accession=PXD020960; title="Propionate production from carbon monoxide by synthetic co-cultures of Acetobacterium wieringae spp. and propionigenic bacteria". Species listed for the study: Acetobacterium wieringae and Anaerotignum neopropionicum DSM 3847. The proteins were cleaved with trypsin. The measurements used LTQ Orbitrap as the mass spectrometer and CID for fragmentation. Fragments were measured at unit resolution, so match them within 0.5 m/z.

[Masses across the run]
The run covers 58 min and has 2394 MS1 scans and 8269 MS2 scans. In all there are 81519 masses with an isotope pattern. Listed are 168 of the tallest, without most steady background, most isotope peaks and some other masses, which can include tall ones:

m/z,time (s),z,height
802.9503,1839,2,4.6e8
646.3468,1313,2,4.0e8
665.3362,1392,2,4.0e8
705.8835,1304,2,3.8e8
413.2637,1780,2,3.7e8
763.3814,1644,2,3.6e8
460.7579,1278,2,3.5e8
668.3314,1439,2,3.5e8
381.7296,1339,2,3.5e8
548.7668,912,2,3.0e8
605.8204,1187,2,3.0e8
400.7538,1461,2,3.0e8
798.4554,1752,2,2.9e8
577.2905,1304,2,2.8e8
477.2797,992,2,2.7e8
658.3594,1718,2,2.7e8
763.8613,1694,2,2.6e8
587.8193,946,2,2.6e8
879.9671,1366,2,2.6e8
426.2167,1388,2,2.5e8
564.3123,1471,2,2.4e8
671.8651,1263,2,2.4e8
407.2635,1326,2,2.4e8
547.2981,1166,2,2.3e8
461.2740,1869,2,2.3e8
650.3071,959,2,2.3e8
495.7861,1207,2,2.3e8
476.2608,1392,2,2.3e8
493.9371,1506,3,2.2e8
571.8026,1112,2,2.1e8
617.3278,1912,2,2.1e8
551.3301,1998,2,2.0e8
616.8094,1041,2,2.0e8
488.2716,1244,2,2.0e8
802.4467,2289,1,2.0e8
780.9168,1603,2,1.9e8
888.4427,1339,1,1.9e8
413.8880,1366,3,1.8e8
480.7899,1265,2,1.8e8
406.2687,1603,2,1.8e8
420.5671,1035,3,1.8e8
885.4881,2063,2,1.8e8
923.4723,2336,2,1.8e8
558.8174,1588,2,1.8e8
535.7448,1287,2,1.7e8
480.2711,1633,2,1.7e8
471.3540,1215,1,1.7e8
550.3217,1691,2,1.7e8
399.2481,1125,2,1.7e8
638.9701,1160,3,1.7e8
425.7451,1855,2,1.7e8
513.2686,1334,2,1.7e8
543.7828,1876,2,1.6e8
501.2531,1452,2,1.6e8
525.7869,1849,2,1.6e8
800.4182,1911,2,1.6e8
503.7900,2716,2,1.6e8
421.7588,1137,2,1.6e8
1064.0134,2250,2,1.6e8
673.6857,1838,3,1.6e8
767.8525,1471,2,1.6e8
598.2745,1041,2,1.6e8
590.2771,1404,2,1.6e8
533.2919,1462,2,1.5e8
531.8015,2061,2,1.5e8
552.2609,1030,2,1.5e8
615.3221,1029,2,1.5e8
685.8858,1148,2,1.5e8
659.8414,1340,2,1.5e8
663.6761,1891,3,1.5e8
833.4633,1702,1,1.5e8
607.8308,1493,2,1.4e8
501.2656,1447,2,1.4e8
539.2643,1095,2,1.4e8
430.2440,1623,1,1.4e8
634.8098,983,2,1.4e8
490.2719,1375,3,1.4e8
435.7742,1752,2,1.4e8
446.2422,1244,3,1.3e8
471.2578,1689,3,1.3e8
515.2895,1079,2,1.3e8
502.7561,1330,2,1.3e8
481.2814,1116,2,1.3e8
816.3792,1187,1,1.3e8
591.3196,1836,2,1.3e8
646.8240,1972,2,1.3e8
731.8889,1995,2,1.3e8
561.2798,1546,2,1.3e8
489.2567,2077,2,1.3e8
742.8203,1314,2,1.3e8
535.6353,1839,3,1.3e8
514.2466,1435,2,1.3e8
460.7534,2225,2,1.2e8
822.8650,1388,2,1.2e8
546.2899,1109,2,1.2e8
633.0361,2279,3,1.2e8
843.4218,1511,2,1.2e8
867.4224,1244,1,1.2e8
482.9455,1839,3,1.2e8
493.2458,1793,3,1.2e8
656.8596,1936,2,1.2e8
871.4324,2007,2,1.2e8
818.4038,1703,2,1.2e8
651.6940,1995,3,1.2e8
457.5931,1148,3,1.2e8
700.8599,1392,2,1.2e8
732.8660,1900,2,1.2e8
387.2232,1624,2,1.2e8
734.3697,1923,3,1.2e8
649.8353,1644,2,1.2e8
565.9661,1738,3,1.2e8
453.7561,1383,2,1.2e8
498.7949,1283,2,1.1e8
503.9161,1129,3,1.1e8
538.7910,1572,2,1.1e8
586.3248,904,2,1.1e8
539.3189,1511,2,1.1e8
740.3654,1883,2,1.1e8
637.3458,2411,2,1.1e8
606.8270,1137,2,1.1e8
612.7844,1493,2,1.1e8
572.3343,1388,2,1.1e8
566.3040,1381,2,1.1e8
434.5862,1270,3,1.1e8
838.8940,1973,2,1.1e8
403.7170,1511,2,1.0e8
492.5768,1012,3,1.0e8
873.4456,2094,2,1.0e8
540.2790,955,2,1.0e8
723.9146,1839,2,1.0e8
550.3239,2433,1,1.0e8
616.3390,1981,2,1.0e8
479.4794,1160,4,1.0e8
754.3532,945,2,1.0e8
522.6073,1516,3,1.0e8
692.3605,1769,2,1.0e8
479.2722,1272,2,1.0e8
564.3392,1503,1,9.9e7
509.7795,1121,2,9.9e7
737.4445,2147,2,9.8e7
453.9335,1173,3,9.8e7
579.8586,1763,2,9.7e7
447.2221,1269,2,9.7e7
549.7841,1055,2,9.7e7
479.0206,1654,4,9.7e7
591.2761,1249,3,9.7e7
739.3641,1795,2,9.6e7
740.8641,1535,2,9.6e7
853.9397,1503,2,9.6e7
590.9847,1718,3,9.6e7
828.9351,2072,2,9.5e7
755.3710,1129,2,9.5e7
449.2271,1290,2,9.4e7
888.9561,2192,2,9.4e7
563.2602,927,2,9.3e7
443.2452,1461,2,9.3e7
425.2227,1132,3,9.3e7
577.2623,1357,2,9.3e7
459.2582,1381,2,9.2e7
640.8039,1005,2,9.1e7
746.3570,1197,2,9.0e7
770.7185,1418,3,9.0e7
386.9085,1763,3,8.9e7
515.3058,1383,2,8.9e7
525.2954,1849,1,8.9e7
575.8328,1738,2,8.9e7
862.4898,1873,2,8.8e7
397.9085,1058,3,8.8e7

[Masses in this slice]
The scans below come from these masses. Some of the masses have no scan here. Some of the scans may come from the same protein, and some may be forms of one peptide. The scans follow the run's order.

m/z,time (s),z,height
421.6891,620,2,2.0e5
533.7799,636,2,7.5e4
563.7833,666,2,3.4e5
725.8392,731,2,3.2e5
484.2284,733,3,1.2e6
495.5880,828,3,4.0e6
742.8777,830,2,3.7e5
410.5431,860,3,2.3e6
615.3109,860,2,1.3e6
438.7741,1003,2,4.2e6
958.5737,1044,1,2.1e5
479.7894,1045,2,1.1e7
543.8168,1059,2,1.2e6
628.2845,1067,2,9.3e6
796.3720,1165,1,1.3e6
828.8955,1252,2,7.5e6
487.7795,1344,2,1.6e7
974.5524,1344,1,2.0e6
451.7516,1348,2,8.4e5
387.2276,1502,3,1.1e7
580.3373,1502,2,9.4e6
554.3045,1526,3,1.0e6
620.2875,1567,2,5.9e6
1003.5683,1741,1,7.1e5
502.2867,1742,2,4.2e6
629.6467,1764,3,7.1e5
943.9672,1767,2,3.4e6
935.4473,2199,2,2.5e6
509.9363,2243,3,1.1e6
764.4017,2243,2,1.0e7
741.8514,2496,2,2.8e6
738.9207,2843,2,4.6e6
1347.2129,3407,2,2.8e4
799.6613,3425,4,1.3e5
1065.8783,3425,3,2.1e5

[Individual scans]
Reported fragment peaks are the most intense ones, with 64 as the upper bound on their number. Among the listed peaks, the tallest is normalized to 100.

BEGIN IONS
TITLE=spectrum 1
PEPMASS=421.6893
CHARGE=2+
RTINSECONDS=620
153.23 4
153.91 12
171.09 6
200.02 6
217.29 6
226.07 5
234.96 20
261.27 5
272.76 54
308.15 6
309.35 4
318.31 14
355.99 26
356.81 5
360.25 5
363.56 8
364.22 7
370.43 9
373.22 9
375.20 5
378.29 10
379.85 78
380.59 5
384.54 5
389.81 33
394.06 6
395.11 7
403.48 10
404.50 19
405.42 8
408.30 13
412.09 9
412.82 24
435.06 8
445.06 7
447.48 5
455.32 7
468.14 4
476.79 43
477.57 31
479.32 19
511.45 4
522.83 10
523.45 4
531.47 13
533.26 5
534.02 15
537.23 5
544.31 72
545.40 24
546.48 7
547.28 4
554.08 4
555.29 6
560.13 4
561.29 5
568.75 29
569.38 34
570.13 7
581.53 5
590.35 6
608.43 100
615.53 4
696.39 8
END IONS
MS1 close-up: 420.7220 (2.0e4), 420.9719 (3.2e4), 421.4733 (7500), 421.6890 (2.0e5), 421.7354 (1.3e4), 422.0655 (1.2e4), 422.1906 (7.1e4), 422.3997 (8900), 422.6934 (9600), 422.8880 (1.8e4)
Best match: SM(+15.99)EAFNK
Posterior probability: 99%
Protein: Glutamine synthetase (glnA_1, A0A136WDX0, Anaerotignum neopropionicum)
Explained peaks: [(261.27, "y2"), (408.30, "y3"), (479.32, "y4"), (608.43, "y5"), (378.29, "y6^2"), (234.96, "b2"), (364.22, "b3"), (435.06, "b4"), (696.39, "b6"), (590.35, "y5-H2O"), (412.82, "precursor-H2O^2")]

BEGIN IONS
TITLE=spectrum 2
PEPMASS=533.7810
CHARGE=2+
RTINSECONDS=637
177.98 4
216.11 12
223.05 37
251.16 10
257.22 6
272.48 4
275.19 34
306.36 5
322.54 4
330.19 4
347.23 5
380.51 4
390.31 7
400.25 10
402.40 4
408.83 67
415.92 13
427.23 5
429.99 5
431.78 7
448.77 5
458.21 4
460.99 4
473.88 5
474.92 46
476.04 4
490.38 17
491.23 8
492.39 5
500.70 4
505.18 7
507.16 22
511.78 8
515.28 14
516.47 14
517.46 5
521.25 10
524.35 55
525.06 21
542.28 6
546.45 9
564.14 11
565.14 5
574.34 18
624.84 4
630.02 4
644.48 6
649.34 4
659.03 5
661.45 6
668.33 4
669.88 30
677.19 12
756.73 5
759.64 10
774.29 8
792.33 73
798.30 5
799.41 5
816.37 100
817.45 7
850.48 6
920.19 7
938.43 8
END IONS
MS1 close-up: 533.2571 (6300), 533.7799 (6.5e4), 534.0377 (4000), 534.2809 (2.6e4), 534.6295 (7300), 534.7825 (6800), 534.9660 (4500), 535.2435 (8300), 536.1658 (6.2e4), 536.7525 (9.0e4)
Best match: SYGGQALDKK
Posterior probability: 99%
Protein: Glutamine synthetase (glnA_1, A0A136WDX0, Anaerotignum neopropionicum)
Explained peaks: [(275.19, "y2"), (390.31, "y3"), (574.34, "y5"), (759.64, "y7"), (816.37, "y8"), (408.83, "y8^2"), (490.38, "y9^2"), (251.16, "b2"), (564.14, "b6"), (677.19, "b7"), (792.33, "b8"), (257.22, "y2-H2O"), (799.41, "y8-NH3"), (347.23, "b4-H2O"), (774.29, "b8-H2O"), (223.05, "a2"), (649.34, "a7"), (524.35, "precursor-H2O^2"), (565.14, "b6 13C"), (817.45, "y8 13C")]

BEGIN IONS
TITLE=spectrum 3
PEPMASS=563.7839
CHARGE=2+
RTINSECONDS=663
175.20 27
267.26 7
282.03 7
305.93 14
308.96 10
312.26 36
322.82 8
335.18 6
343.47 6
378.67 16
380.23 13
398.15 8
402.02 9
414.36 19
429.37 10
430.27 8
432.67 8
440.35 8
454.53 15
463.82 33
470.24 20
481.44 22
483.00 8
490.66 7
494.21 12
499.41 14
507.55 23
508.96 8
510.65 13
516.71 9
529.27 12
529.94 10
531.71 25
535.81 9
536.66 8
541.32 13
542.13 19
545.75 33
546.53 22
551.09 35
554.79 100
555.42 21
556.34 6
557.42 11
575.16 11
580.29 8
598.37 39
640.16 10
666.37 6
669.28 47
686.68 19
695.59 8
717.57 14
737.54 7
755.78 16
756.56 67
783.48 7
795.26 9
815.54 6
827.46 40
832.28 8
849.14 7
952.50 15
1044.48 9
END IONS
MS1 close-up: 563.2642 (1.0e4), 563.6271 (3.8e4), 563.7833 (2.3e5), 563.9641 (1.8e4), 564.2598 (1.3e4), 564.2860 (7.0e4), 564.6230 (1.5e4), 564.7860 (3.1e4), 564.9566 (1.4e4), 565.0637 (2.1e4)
Best match: LSVASAGNDHR
Posterior probability: 99%
Protein: Glutamine synthetase (glnA_1, A0A136WDX0, Anaerotignum neopropionicum)
Explained peaks: [(175.20, "y1"), (312.26, "y2"), (541.32, "y4"), (598.37, "y5"), (669.28, "y6"), (335.18, "y6^2"), (756.56, "y7"), (378.67, "y7^2"), (827.46, "y8"), (414.36, "y8^2"), (463.82, "y9^2"), (507.55, "y10^2"), (529.27, "b6"), (815.54, "b9"), (952.50, "b10"), (580.29, "y5-H2O"), (440.35, "b5-H2O"), (554.79, "precursor-H2O^2")]

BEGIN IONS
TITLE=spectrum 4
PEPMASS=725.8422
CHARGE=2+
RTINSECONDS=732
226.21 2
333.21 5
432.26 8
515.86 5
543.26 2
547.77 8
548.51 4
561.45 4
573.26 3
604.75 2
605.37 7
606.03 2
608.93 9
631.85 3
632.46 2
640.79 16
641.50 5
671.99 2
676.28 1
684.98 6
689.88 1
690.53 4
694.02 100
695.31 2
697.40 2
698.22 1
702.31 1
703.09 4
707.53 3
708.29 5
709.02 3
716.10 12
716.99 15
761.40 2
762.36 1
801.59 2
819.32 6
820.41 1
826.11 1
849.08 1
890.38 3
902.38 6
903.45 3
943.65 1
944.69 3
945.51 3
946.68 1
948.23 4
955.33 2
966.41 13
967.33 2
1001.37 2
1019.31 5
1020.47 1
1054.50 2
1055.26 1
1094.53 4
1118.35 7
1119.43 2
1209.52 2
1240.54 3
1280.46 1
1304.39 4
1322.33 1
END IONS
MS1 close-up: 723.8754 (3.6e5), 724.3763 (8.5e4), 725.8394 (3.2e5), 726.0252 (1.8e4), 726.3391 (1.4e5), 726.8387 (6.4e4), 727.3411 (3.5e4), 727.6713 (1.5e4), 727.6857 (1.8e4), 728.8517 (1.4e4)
Best match: GIADKM(+15.99)EEEVGEK
Posterior probability: 99%
Protein: Glutamine synthetase (glnA_1, A0A136WDX0, Anaerotignum neopropionicum)
Explained peaks: [(333.21, "y3"), (432.26, "y4"), (561.45, "y5"), (690.53, "y6"), (819.32, "y7"), (966.41, "y8"), (1094.53, "y9"), (547.77, "y9^2"), (1209.52, "y10"), (605.37, "y10^2"), (640.79, "y11^2"), (761.40, "b7"), (890.38, "b8"), (1019.31, "b9"), (1118.35, "b10"), (1304.39, "b12"), (1001.37, "b9-H2O"), (716.99, "precursor-H2O^2"), (820.41, "y7 13C"), (967.33, "y8 13C"), (1020.47, "b9 13C"), (1119.43, "b10 13C")]

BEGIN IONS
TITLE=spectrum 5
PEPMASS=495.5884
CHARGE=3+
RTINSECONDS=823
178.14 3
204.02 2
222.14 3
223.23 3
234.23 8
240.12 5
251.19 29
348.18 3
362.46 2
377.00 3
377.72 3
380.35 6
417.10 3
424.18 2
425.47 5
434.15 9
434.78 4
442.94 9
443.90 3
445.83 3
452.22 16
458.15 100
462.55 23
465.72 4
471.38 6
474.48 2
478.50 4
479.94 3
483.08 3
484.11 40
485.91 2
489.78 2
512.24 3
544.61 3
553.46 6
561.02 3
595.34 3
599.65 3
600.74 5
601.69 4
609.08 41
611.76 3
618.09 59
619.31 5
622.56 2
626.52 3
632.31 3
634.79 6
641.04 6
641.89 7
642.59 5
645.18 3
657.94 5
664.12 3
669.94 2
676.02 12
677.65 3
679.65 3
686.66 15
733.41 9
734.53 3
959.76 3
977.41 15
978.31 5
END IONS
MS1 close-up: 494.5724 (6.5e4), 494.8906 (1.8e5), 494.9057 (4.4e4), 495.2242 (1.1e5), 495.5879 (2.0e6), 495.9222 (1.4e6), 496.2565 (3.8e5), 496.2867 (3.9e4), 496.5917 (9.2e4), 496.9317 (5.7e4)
Best match: LHEKPFDGVNGSGK
Posterior probability: 99%
Protein: Glutamine synthetase (glnA_1, A0A136WDX0, Anaerotignum neopropionicum)
Explained peaks: [(348.18, "y4"), (733.41, "y8"), (977.41, "y10"), (553.46, "y11^2"), (618.09, "y12^2"), (686.66, "y13^2"), (458.15, "y13^3"), (251.19, "b2"), (380.35, "b3"), (434.15, "b7^2"), (669.94, "b13^2"), (609.08, "y12-H2O^2"), (462.55, "b8^2 or y5"), (978.31, "y10 13C")]

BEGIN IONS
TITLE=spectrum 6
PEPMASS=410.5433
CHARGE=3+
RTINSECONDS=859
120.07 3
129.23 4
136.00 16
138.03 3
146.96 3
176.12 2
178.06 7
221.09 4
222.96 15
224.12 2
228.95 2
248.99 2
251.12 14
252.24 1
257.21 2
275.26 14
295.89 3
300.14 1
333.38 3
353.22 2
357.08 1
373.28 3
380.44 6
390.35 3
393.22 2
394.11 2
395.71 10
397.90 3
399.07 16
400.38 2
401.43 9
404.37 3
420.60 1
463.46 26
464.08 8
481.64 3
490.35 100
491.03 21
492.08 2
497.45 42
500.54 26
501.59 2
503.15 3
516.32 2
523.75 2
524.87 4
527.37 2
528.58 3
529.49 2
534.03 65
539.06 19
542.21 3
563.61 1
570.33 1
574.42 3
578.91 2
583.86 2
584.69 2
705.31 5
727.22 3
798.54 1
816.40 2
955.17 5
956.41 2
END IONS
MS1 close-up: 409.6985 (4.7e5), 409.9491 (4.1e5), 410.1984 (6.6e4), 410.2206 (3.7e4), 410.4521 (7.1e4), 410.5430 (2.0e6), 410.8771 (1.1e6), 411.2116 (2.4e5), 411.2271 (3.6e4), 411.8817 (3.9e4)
Relative to scan 2, the neutral mass is about 163.06 Da heavier. The peaks in common include scan 2's y2, y3, y5 and y9^2. Moved by the same mass: scan 2's b6 to 727.22 (b7 here).
Best match: YSYGGQALDKK
Posterior probability: 99%
Protein: Glutamine synthetase (glnA_1, A0A136WDX0, Anaerotignum neopropionicum)
Explained peaks: [(275.26, "y2"), (390.35, "y3"), (574.42, "y5"), (380.44, "y7^2"), (490.35, "y9^2"), (534.03, "y10^2"), (251.12, "b2"), (727.22, "b7"), (542.21, "b10^2"), (257.21, "y2-H2O"), (373.28, "y3-NH3"), (222.96, "a2"), (136.00, "Imm-Y")]

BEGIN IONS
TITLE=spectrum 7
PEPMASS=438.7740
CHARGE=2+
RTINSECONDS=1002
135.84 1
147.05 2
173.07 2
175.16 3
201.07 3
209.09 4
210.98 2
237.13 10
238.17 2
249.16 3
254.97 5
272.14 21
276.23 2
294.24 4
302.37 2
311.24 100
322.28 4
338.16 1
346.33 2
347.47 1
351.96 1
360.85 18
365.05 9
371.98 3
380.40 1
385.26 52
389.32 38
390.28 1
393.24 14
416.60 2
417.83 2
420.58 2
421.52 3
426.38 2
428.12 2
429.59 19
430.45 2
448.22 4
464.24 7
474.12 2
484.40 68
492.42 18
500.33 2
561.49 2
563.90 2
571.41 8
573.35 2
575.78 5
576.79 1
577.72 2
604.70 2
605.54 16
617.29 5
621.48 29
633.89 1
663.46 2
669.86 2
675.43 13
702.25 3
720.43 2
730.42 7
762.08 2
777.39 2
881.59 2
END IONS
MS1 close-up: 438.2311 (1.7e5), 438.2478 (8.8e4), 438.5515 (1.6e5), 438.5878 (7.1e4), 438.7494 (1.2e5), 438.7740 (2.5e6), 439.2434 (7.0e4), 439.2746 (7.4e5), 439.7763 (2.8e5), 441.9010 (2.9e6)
Best match: VGVHVLPR
Posterior probability: 99%
Protein: Glutamine synthetase (glnA_1, A0A136WDX0, Anaerotignum neopropionicum)
Explained peaks: [(175.16, "y1"), (272.14, "y2"), (385.26, "y3"), (484.40, "y4"), (621.48, "y5"), (311.24, "y5^2"), (720.43, "y6"), (360.85, "y6^2"), (389.32, "y7^2"), (393.24, "b4"), (492.42, "b5"), (605.54, "b6"), (429.59, "precursor-H2O^2")]

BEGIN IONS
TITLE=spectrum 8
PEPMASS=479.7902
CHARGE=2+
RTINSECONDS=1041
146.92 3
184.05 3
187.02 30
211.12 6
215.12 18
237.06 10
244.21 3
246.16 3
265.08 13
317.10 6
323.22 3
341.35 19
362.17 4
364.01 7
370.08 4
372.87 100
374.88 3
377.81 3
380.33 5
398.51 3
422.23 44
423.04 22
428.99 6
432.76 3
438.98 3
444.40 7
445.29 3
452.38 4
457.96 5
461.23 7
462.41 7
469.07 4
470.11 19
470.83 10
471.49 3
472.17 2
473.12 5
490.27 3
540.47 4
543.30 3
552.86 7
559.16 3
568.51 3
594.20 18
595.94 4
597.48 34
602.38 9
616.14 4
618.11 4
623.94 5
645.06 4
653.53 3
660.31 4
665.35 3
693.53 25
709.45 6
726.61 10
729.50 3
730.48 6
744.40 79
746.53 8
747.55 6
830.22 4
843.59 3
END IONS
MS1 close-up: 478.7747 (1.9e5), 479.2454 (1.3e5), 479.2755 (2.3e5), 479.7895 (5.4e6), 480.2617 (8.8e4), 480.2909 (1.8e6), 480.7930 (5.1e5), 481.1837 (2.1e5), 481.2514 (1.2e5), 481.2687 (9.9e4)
Best match: TLFGAKPPK
Posterior probability: 99%
Protein: Glutamine synthetase (glnA_1, A0A136WDX0, Anaerotignum neopropionicum)
Explained peaks: [(244.21, "y2"), (341.35, "y3"), (540.47, "y5"), (597.48, "y6"), (744.40, "y7"), (372.87, "y7^2"), (215.12, "b2"), (362.17, "b3"), (490.27, "b5"), (323.22, "y3-H2O"), (452.38, "y4-NH3"), (187.02, "a2"), (470.83, "precursor-H2O^2")]

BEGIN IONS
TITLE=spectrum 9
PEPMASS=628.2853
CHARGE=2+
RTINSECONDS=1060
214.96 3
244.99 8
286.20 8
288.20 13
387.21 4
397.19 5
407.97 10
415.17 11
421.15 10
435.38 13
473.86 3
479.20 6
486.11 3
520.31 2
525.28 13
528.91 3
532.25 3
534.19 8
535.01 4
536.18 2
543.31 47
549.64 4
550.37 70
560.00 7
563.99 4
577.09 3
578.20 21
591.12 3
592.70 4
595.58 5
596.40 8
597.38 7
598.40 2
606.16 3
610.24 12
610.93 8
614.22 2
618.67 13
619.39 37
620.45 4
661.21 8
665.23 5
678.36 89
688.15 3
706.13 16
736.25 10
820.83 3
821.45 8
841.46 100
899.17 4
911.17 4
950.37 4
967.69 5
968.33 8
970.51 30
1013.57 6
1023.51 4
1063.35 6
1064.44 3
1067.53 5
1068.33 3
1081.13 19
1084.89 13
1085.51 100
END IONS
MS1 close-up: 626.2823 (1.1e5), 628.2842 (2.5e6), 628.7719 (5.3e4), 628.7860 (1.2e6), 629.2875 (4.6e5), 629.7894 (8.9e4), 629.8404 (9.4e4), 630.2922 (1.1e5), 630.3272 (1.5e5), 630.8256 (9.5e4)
Best match: AVDEYQDM(+15.99)LR
Posterior probability: 99%
Protein: Glutamine synthetase (glnA_1, A0A136WDX0, Anaerotignum neopropionicum)
Explained peaks: [(288.20, "y2"), (435.38, "y3"), (550.37, "y4"), (678.36, "y5"), (841.46, "y6"), (421.15, "y6^2"), (970.51, "y7"), (1085.51, "y8"), (543.31, "y8^2"), (286.20, "b3"), (415.17, "b4"), (578.20, "b5"), (706.13, "b6"), (821.45, "b7"), (968.33, "b8"), (532.25, "y4-H2O"), (661.21, "y5-NH3"), (1067.53, "y8-H2O"), (397.19, "b4-H2O"), (950.37, "b8-H2O"), (1063.35, "b9-H2O"), (387.21, "a4"), (619.39, "precursor-H2O^2"), (1068.33, "y8-H2O 13C")]

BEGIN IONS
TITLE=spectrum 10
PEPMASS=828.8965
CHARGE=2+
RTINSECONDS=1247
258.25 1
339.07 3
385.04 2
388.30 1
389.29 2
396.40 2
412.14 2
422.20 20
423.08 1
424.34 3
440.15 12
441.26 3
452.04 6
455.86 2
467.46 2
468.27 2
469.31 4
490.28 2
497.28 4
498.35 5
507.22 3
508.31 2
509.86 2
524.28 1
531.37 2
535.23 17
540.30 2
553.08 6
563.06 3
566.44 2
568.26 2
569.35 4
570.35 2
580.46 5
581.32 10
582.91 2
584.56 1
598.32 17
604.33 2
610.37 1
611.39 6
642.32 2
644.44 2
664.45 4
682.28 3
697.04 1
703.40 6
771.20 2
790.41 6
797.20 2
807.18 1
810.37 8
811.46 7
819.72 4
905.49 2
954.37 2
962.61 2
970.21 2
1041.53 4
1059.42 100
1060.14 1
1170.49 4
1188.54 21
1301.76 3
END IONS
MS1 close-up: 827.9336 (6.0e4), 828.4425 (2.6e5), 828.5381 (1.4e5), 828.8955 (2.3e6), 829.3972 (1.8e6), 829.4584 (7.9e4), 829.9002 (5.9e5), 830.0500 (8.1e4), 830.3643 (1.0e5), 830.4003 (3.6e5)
Best match: GANLLEPGDSPSENTR
Posterior probability: 90%
Protein: Glutamine synthetase (glnA_1, A0A136WDX0, Anaerotignum neopropionicum)
Explained peaks: [(703.40, "y6"), (790.41, "y7"), (1059.42, "y10"), (1188.54, "y11"), (1301.76, "y12"), (469.31, "b5"), (598.32, "b6"), (1041.53, "y10-H2O"), (1170.49, "y11-H2O"), (339.07, "b4-NH3"), (580.46, "b6-H2O"), (581.32, "b6-NH3")]

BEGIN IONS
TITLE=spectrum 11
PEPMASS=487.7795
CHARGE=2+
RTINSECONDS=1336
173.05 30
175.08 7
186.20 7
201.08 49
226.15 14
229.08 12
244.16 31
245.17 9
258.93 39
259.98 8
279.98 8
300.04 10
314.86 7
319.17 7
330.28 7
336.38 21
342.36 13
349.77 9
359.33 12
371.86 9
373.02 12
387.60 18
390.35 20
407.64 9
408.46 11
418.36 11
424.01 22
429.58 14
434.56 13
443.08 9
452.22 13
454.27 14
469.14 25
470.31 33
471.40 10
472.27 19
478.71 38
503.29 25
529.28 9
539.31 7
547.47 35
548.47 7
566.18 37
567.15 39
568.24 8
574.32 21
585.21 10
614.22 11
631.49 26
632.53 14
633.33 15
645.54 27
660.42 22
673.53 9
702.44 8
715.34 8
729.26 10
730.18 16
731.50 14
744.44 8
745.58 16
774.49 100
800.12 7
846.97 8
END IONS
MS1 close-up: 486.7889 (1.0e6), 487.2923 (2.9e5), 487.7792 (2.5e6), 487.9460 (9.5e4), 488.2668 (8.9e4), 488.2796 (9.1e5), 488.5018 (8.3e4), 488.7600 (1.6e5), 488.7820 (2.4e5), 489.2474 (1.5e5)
Best match: SLEAALATAK
Posterior probability: 99%
Protein: Glutamine synthetase (glnA_1, A0A136WDX0, Anaerotignum neopropionicum)
Explained peaks: [(319.17, "y3"), (390.35, "y4"), (503.29, "y5"), (574.32, "y6"), (645.54, "y7"), (774.49, "y8"), (201.08, "b2"), (330.28, "b3"), (472.27, "b5"), (585.21, "b6"), (454.27, "b5-H2O"), (173.05, "a2"), (478.71, "precursor-H2O^2")]

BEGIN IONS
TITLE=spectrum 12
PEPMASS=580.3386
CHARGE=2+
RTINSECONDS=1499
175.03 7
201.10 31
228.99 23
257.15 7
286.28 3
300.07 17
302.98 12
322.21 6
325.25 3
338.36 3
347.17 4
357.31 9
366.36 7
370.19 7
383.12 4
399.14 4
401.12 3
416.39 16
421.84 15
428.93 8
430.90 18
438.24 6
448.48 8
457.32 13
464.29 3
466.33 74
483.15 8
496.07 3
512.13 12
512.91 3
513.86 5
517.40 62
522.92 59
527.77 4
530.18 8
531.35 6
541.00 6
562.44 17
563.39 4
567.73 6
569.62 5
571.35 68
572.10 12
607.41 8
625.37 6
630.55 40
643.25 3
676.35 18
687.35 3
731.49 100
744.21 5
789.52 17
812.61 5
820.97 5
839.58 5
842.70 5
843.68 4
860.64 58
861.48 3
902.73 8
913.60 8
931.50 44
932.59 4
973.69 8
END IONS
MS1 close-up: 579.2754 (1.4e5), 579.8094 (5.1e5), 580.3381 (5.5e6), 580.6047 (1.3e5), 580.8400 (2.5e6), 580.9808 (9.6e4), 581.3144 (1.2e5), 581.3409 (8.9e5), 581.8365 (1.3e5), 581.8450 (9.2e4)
Best match: DLAETITLKR
Posterior probability: 99%
Protein: Glutamine synthetase (glnA_1, A0A136WDX0, Anaerotignum neopropionicum)
Explained peaks: [(175.03, "y1"), (302.98, "y2"), (416.39, "y3"), (517.40, "y4"), (630.55, "y5"), (731.49, "y6"), (366.36, "y6^2"), (860.64, "y7"), (430.90, "y7^2"), (931.50, "y8"), (466.33, "y8^2"), (522.92, "y9^2"), (228.99, "b2"), (300.07, "b3"), (428.93, "b4"), (530.18, "b5"), (643.25, "b6"), (744.21, "b7"), (399.14, "y3-NH3"), (357.31, "y6-H2O^2"), (421.84, "y7-H2O^2"), (913.60, "y8-H2O"), (457.32, "y8-H2O^2"), (512.13, "b5-H2O"), (625.37, "b6-H2O"), (201.10, "a2"), (401.12, "a4"), (571.35, "precursor-H2O^2"), (572.10, "precursor-NH3^2"), (861.48, "y7 13C"), (932.59, "y8 13C")]

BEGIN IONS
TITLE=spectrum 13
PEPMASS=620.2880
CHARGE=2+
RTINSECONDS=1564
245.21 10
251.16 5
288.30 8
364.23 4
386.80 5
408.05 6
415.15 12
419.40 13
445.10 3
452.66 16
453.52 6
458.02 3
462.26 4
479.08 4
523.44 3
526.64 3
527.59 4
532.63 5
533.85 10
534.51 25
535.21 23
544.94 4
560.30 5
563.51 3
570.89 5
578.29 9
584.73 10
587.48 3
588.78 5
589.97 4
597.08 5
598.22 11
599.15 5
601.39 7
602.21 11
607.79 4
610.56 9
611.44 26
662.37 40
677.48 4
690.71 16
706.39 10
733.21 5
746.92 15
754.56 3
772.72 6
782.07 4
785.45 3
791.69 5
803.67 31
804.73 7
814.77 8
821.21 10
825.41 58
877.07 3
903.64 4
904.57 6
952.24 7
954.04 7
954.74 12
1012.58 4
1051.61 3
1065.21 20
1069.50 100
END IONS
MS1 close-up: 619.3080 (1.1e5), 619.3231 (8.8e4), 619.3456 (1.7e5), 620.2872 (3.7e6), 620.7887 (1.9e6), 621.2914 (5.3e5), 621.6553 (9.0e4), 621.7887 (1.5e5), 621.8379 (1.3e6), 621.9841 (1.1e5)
Compared with scan 9, this peptide measures about 15.99 Da lighter. The peaks in common include that scan's b4, b5, b6, b7 and y2. Moved by the same mass: scan 9's y3 to 419.40, y4 to 534.51, y5 to 662.37, y6 to 825.41, y8 to 1069.50.
Best match: AVDEYQDMLR
Posterior probability: 99%
Protein: Glutamine synthetase (glnA_1, A0A136WDX0, Anaerotignum neopropionicum)
Explained peaks: [(288.30, "y2"), (419.40, "y3"), (534.51, "y4"), (662.37, "y5"), (825.41, "y6"), (1069.50, "y8"), (535.21, "y8^2"), (584.73, "y9^2"), (415.15, "b4"), (578.29, "b5"), (706.39, "b6"), (821.21, "b7"), (1051.61, "y8-H2O"), (560.30, "b5-H2O"), (611.44, "precursor-H2O^2")]

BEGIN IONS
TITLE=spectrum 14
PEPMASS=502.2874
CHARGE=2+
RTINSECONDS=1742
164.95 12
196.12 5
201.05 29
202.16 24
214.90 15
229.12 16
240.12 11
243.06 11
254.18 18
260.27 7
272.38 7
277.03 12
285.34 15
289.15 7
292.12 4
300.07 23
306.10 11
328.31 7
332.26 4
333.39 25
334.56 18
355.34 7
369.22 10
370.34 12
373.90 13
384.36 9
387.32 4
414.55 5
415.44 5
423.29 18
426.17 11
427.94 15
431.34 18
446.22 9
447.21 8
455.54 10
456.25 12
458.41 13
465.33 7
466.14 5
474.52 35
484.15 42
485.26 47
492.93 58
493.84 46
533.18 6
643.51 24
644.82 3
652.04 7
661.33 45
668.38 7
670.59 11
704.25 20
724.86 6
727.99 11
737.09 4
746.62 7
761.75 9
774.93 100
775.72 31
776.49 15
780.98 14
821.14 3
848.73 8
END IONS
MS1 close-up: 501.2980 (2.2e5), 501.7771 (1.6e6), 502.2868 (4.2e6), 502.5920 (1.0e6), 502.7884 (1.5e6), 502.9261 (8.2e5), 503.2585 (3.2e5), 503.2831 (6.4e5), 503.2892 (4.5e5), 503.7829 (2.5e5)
Compared with scan 12, the neutral mass is about 156.10 Da lighter. Recurring here: that scan's b2, b3 and b6. Shifted by that mass: that scan's y3 to 260.27 (y2 here), y5 to 474.52 (y4 here).
Best match: DLAETITLK
Posterior probability: 90%
Protein: Glutamine synthetase (glnA_1, A0A136WDX0, Anaerotignum neopropionicum)
Explained peaks: [(260.27, "y2"), (474.52, "y4"), (229.12, "b2"), (300.07, "b3"), (643.51, "b6"), (201.05, "a2"), (272.38, "a3"), (492.93, "precursor-H2O^2")]

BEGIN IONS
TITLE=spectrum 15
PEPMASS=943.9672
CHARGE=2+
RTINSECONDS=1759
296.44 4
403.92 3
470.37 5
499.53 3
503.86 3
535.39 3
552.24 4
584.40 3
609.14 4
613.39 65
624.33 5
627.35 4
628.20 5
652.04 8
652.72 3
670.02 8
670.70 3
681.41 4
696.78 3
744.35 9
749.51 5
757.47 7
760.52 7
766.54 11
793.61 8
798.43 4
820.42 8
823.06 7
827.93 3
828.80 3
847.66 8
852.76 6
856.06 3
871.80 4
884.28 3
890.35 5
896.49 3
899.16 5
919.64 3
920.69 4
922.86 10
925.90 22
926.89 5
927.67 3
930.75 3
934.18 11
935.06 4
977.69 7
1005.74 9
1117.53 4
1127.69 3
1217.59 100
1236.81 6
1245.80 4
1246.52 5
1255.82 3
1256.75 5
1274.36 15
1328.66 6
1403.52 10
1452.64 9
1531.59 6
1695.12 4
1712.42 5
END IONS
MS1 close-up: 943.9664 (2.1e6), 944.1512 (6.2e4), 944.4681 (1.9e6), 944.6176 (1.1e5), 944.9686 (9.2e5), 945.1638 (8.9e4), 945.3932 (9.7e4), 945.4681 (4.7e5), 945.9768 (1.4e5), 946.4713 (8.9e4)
Best match: ELIQGEPDASSFPNGGLR
Posterior probability: 99%
Protein: Glutamine synthetase (glnA_1, A0A136WDX0, Anaerotignum neopropionicum)
Explained peaks: [(613.39, "y6"), (760.52, "y7"), (934.18, "y9"), (1005.74, "y10"), (1217.59, "y12"), (1403.52, "y14"), (1531.59, "y15"), (766.54, "y15^2"), (823.06, "y16^2"), (1274.36, "b12"), (1328.66, "y13-H2O"), (749.51, "b7-H2O"), (1246.52, "a12")]

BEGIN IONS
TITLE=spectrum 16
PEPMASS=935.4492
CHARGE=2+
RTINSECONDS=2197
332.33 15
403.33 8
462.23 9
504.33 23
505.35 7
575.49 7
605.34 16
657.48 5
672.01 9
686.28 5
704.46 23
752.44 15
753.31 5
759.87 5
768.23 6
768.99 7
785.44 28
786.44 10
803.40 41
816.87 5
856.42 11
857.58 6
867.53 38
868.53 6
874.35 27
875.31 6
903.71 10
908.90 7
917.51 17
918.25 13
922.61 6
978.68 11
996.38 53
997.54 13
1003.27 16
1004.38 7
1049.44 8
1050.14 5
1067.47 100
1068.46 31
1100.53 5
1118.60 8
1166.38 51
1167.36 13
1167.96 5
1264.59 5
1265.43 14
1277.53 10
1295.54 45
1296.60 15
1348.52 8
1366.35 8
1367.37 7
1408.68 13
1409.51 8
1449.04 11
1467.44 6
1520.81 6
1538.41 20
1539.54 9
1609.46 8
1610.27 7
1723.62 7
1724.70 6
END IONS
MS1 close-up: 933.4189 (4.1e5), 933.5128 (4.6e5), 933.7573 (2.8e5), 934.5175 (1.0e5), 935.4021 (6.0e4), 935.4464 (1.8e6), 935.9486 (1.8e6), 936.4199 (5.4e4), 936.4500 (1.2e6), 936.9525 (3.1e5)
Best match: FADQLEVAEDFTTAANK
Posterior probability: 99%
Protein: Glutamine synthetase (glnA_1, A0A136WDX0, Anaerotignum neopropionicum)
Explained peaks: [(332.33, "y3"), (403.33, "y4"), (504.33, "y5"), (605.34, "y6"), (752.44, "y7"), (867.53, "y8"), (996.38, "y9"), (1067.47, "y10"), (1166.38, "y11"), (1295.54, "y12"), (1408.68, "y13"), (768.99, "y14^2"), (462.23, "b4"), (704.46, "b6"), (803.40, "b7"), (874.35, "b8"), (1003.27, "b9"), (1118.60, "b10"), (1265.43, "b11"), (1366.35, "b12"), (1467.44, "b13"), (1723.62, "b16"), (1049.44, "y10-H2O"), (1277.53, "y12-H2O"), (759.87, "y14-H2O^2"), (686.28, "b6-H2O"), (785.44, "b7-H2O"), (856.42, "b8-H2O"), (1100.53, "b10-H2O"), (1348.52, "b12-H2O"), (1520.81, "b14-H2O"), (505.35, "y5 13C"), (753.31, "y7 13C"), (857.58, "b8-H2O 13C"), (868.53, "y8 13C"), (875.31, "b8 13C"), (997.54, "y9 13C"), (1004.38, "b9 13C"), (1068.46, "y10 13C"), (1167.36, "y11 13C"), (1296.60, "y12 13C"), (1367.37, "b12 13C"), (1409.51, "y13 13C"), (1724.70, "b16 13C")]

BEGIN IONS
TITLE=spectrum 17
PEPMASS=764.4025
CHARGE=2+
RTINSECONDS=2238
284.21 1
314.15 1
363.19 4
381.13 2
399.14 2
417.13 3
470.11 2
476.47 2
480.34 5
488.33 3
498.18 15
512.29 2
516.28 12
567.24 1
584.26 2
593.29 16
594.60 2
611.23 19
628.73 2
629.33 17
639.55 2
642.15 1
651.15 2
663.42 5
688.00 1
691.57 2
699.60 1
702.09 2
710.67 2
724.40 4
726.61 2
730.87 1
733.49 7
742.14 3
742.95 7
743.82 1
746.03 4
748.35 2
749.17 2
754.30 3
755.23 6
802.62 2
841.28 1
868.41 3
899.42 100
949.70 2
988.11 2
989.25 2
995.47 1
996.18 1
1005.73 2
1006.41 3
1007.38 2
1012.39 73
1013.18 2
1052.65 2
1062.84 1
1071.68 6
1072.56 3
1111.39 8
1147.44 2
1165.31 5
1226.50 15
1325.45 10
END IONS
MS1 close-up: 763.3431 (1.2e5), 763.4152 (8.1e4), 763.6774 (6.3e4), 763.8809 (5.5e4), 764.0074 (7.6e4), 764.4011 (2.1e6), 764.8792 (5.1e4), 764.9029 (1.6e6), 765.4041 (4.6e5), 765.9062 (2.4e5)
Best match: TTVDVLPYYLSEK
Posterior probability: 99%
Protein: Glutamine synthetase (glnA_1, A0A136WDX0, Anaerotignum neopropionicum)
Explained peaks: [(363.19, "y3"), (899.42, "y7"), (1012.39, "y8"), (1111.39, "y9"), (1226.50, "y10"), (1325.45, "y11"), (663.42, "y11^2"), (417.13, "b4"), (516.28, "b5"), (629.33, "b6"), (1052.65, "b9"), (399.14, "b4-H2O"), (498.18, "b5-H2O"), (611.23, "b6-H2O"), (488.33, "a5"), (755.23, "precursor-H2O^2")]

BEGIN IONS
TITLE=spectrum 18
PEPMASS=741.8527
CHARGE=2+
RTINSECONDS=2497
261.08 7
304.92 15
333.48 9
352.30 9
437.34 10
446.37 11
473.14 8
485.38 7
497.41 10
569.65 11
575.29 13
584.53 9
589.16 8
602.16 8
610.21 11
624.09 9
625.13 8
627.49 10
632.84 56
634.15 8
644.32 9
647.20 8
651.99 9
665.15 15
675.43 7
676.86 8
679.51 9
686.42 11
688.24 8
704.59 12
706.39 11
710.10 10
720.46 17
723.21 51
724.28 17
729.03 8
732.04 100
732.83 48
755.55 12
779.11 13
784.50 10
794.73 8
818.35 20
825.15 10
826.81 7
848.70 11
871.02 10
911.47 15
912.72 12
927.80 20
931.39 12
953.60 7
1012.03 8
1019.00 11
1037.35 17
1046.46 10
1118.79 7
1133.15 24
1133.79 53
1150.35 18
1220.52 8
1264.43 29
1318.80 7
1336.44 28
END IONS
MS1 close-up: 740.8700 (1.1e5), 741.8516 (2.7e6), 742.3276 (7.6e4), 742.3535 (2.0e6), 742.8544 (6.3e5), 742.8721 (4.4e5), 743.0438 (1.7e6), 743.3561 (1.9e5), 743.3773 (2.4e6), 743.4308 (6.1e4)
Best match: AFMSDLNEELWK
Posterior probability: 99%
Protein: Glutamine synthetase (glnA_1, A0A136WDX0, Anaerotignum neopropionicum)
Explained peaks: [(446.37, "y3"), (575.29, "y4"), (818.35, "y6"), (931.39, "y7"), (1046.46, "y8"), (1133.79, "y9"), (1264.43, "y10"), (632.84, "y10^2"), (706.39, "y11^2"), (665.15, "b6"), (779.11, "b7"), (1037.35, "b9"), (1150.35, "b10"), (1336.44, "b11"), (647.20, "b6-H2O")]

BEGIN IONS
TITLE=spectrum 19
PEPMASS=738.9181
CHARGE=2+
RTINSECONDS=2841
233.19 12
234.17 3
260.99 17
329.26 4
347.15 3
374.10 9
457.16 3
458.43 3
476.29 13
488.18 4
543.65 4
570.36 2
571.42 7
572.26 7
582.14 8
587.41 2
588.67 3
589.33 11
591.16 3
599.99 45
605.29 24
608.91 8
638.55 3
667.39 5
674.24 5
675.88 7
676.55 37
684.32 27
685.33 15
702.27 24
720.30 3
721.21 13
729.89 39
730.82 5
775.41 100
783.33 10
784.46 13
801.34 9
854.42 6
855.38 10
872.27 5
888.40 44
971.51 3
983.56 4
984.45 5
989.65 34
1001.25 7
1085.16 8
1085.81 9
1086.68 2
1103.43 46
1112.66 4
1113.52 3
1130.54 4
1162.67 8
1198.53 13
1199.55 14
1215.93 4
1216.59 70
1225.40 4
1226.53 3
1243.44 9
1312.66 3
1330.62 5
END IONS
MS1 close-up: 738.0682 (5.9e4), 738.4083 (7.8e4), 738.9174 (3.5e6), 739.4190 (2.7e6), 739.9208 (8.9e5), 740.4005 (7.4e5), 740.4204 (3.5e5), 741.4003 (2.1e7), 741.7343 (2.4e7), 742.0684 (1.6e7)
Best match: FILNTIVAEELSK
Posterior probability: 99%
Protein: Glutamine synthetase (glnA_1, A0A136WDX0, Anaerotignum neopropionicum)
Explained peaks: [(347.15, "y3"), (476.29, "y4"), (605.29, "y5"), (676.55, "y6"), (775.41, "y7"), (888.40, "y8"), (989.65, "y9"), (1103.43, "y10"), (1216.59, "y11"), (608.91, "y11^2"), (260.99, "b2"), (374.10, "b3"), (488.18, "b4"), (589.33, "b5"), (702.27, "b6"), (801.34, "b7"), (872.27, "b8"), (1130.54, "b10"), (1243.44, "b11"), (1330.62, "b12"), (329.26, "y3-H2O"), (971.51, "y9-H2O"), (1198.53, "y11-H2O"), (1199.55, "y11-NH3"), (599.99, "y11-H2O^2"), (571.42, "b5-H2O"), (572.26, "b5-NH3"), (684.32, "b6-H2O"), (783.33, "b7-H2O"), (784.46, "b7-NH3"), (854.42, "b8-H2O"), (855.38, "b8-NH3"), (983.56, "b9-H2O"), (984.45, "b9-NH3"), (1112.66, "b10-H2O"), (233.19, "a2"), (729.89, "precursor-H2O^2")]

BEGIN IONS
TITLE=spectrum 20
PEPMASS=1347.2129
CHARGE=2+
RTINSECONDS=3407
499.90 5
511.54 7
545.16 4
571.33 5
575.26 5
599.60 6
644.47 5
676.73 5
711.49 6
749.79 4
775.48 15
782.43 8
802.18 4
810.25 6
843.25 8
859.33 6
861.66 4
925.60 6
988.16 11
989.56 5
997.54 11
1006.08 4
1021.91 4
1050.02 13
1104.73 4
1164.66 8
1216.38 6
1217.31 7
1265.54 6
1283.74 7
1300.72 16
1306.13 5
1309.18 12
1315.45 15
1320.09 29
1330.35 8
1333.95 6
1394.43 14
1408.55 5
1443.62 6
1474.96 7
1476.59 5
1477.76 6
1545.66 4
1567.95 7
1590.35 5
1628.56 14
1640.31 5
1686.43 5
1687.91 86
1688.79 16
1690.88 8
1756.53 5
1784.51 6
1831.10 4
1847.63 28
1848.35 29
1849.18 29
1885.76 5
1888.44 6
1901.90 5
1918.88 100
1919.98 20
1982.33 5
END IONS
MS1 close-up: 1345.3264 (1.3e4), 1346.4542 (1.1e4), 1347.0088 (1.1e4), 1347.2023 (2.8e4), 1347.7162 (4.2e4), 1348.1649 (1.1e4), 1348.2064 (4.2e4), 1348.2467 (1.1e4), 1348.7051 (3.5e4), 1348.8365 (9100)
Best match: M(+15.99)LGSAVSIAC(+57.02)PNFILNTIVAEELSK
Posterior probability: 90%
Protein: Glutamine synthetase (glnA_1, A0A136WDX0, Anaerotignum neopropionicum)
Explained peaks: [(989.56, "y9"), (1687.91, "y15"), (1847.63, "y16"), (575.26, "b6"), (1477.76, "b14"), (775.48, "y7 or b8"), (1918.88, "y17 or b18"), (1688.79, "y15 13C")]

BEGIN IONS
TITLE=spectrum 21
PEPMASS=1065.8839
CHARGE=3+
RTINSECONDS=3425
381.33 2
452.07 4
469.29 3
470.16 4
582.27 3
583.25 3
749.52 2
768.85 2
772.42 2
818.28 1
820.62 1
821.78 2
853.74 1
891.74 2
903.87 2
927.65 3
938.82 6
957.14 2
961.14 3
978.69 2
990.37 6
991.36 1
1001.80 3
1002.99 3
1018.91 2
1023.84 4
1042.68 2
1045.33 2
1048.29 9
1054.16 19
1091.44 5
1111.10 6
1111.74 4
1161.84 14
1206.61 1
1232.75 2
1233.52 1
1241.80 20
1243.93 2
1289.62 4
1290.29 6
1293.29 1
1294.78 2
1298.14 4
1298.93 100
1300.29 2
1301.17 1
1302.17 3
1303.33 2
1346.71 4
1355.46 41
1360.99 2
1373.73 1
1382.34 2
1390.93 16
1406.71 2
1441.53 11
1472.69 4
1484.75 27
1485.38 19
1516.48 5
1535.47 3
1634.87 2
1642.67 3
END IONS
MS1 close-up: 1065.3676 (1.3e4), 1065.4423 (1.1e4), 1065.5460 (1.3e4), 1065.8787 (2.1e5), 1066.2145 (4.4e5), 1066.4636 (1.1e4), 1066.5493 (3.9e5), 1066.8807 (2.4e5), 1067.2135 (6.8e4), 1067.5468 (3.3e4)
Best match: QVSTAINC(+57.02)TSEEGLAVELSDLSAAFVDKIK
Posterior probability: 90%
Protein: Glutamine synthetase (glnA_1, A0A136WDX0, Anaerotignum neopropionicum)
Explained peaks: [(978.69, "y9"), (1634.87, "y15"), (938.82, "y18^2"), (1002.99, "y19^2"), (1111.10, "y21^2"), (1161.84, "y22^2"), (1241.80, "y23^2"), (1298.93, "y24^2"), (1355.46, "y25^2"), (1390.93, "y26^2"), (927.65, "y26^3"), (1441.53, "y27^2"), (1484.75, "y28^2"), (990.37, "y28^3"), (1232.75, "y23-H2O^2"), (469.29, "b5-H2O"), (470.16, "b5-NH3"), (582.27, "b6-H2O"), (583.25, "b6-NH3"), (1472.69, "b14-H2O")]

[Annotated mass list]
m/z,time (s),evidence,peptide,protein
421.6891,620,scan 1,SM(+15.99)EAFNK,Glutamine synthetase (A0A136WDX0)
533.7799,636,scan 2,SYGGQALDKK,Glutamine synthetase (A0A136WDX0)
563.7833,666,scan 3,LSVASAGNDHR,Glutamine synthetase (A0A136WDX0)
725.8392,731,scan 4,GIADKM(+15.99)EEEVGEK,Glutamine synthetase (A0A136WDX0)
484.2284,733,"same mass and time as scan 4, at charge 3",GIADKM(+15.99)EEEVGEK,Glutamine synthetase (A0A136WDX0)
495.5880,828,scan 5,LHEKPFDGVNGSGK,Glutamine synthetase (A0A136WDX0)
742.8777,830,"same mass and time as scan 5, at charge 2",LHEKPFDGVNGSGK,Glutamine synthetase (A0A136WDX0)
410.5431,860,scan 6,YSYGGQALDKK,Glutamine synthetase (A0A136WDX0)
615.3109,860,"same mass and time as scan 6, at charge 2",YSYGGQALDKK,Glutamine synthetase (A0A136WDX0)
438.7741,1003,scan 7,VGVHVLPR,Glutamine synthetase (A0A136WDX0)
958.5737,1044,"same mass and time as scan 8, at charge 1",TLFGAKPPK,Glutamine synthetase (A0A136WDX0)
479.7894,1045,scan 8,TLFGAKPPK,Glutamine synthetase (A0A136WDX0)
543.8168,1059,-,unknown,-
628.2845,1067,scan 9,AVDEYQDM(+15.99)LR,Glutamine synthetase (A0A136WDX0)
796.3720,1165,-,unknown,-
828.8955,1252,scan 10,GANLLEPGDSPSENTR,Glutamine synthetase (A0A136WDX0)
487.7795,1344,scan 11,SLEAALATAK,Glutamine synthetase (A0A136WDX0)
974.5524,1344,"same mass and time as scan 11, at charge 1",SLEAALATAK,Glutamine synthetase (A0A136WDX0)
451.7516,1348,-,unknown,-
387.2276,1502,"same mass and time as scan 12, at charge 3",DLAETITLKR,Glutamine synthetase (A0A136WDX0)
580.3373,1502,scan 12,DLAETITLKR,Glutamine synthetase (A0A136WDX0)
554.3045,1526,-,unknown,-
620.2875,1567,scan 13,AVDEYQDMLR,Glutamine synthetase (A0A136WDX0)
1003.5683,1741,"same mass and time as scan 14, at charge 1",DLAETITLK,Glutamine synthetase (A0A136WDX0)
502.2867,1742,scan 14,DLAETITLK,Glutamine synthetase (A0A136WDX0)
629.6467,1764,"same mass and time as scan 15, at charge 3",ELIQGEPDASSFPNGGLR,Glutamine synthetase (A0A136WDX0)
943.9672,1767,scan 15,ELIQGEPDASSFPNGGLR,Glutamine synthetase (A0A136WDX0)
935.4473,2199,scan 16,FADQLEVAEDFTTAANK,Glutamine synthetase (A0A136WDX0)
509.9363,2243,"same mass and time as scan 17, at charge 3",TTVDVLPYYLSEK,Glutamine synthetase (A0A136WDX0)
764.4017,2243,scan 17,TTVDVLPYYLSEK,Glutamine synthetase (A0A136WDX0)
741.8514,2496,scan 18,AFMSDLNEELWK,Glutamine synthetase (A0A136WDX0)
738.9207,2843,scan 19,FILNTIVAEELSK,Glutamine synthetase (A0A136WDX0)
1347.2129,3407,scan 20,M(+15.99)LGSAVSIAC(+57.02)PNFILNTIVAEELSK,Glutamine synthetase (A0A136WDX0)
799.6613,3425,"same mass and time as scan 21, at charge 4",QVSTAINC(+57.02)TSEEGLAVELSDLSAAFVDKIK,Glutamine synthetase (A0A136WDX0)
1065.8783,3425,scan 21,QVSTAINC(+57.02)TSEEGLAVELSDLSAAFVDKIK,Glutamine synthetase (A0A136WDX0)

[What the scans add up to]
- Scans 1, 2, 3, 4, 5, 6, 7, 8, 9, 10, 11, 12, 13, 14, 15, 16, 17, 18, 19, 20 and 21: 20 peptides of Glutamine synthetase (glnA_1, A0A136WDX0, Anaerotignum neopropionicum). These scans cover residues 100-117, 148-158, 164-170, 217-225, 243-254, 307-320, 331-346, 357-377, 419-426, 451-492, 529-541, 597-646 and 671-683 of its 698 residues.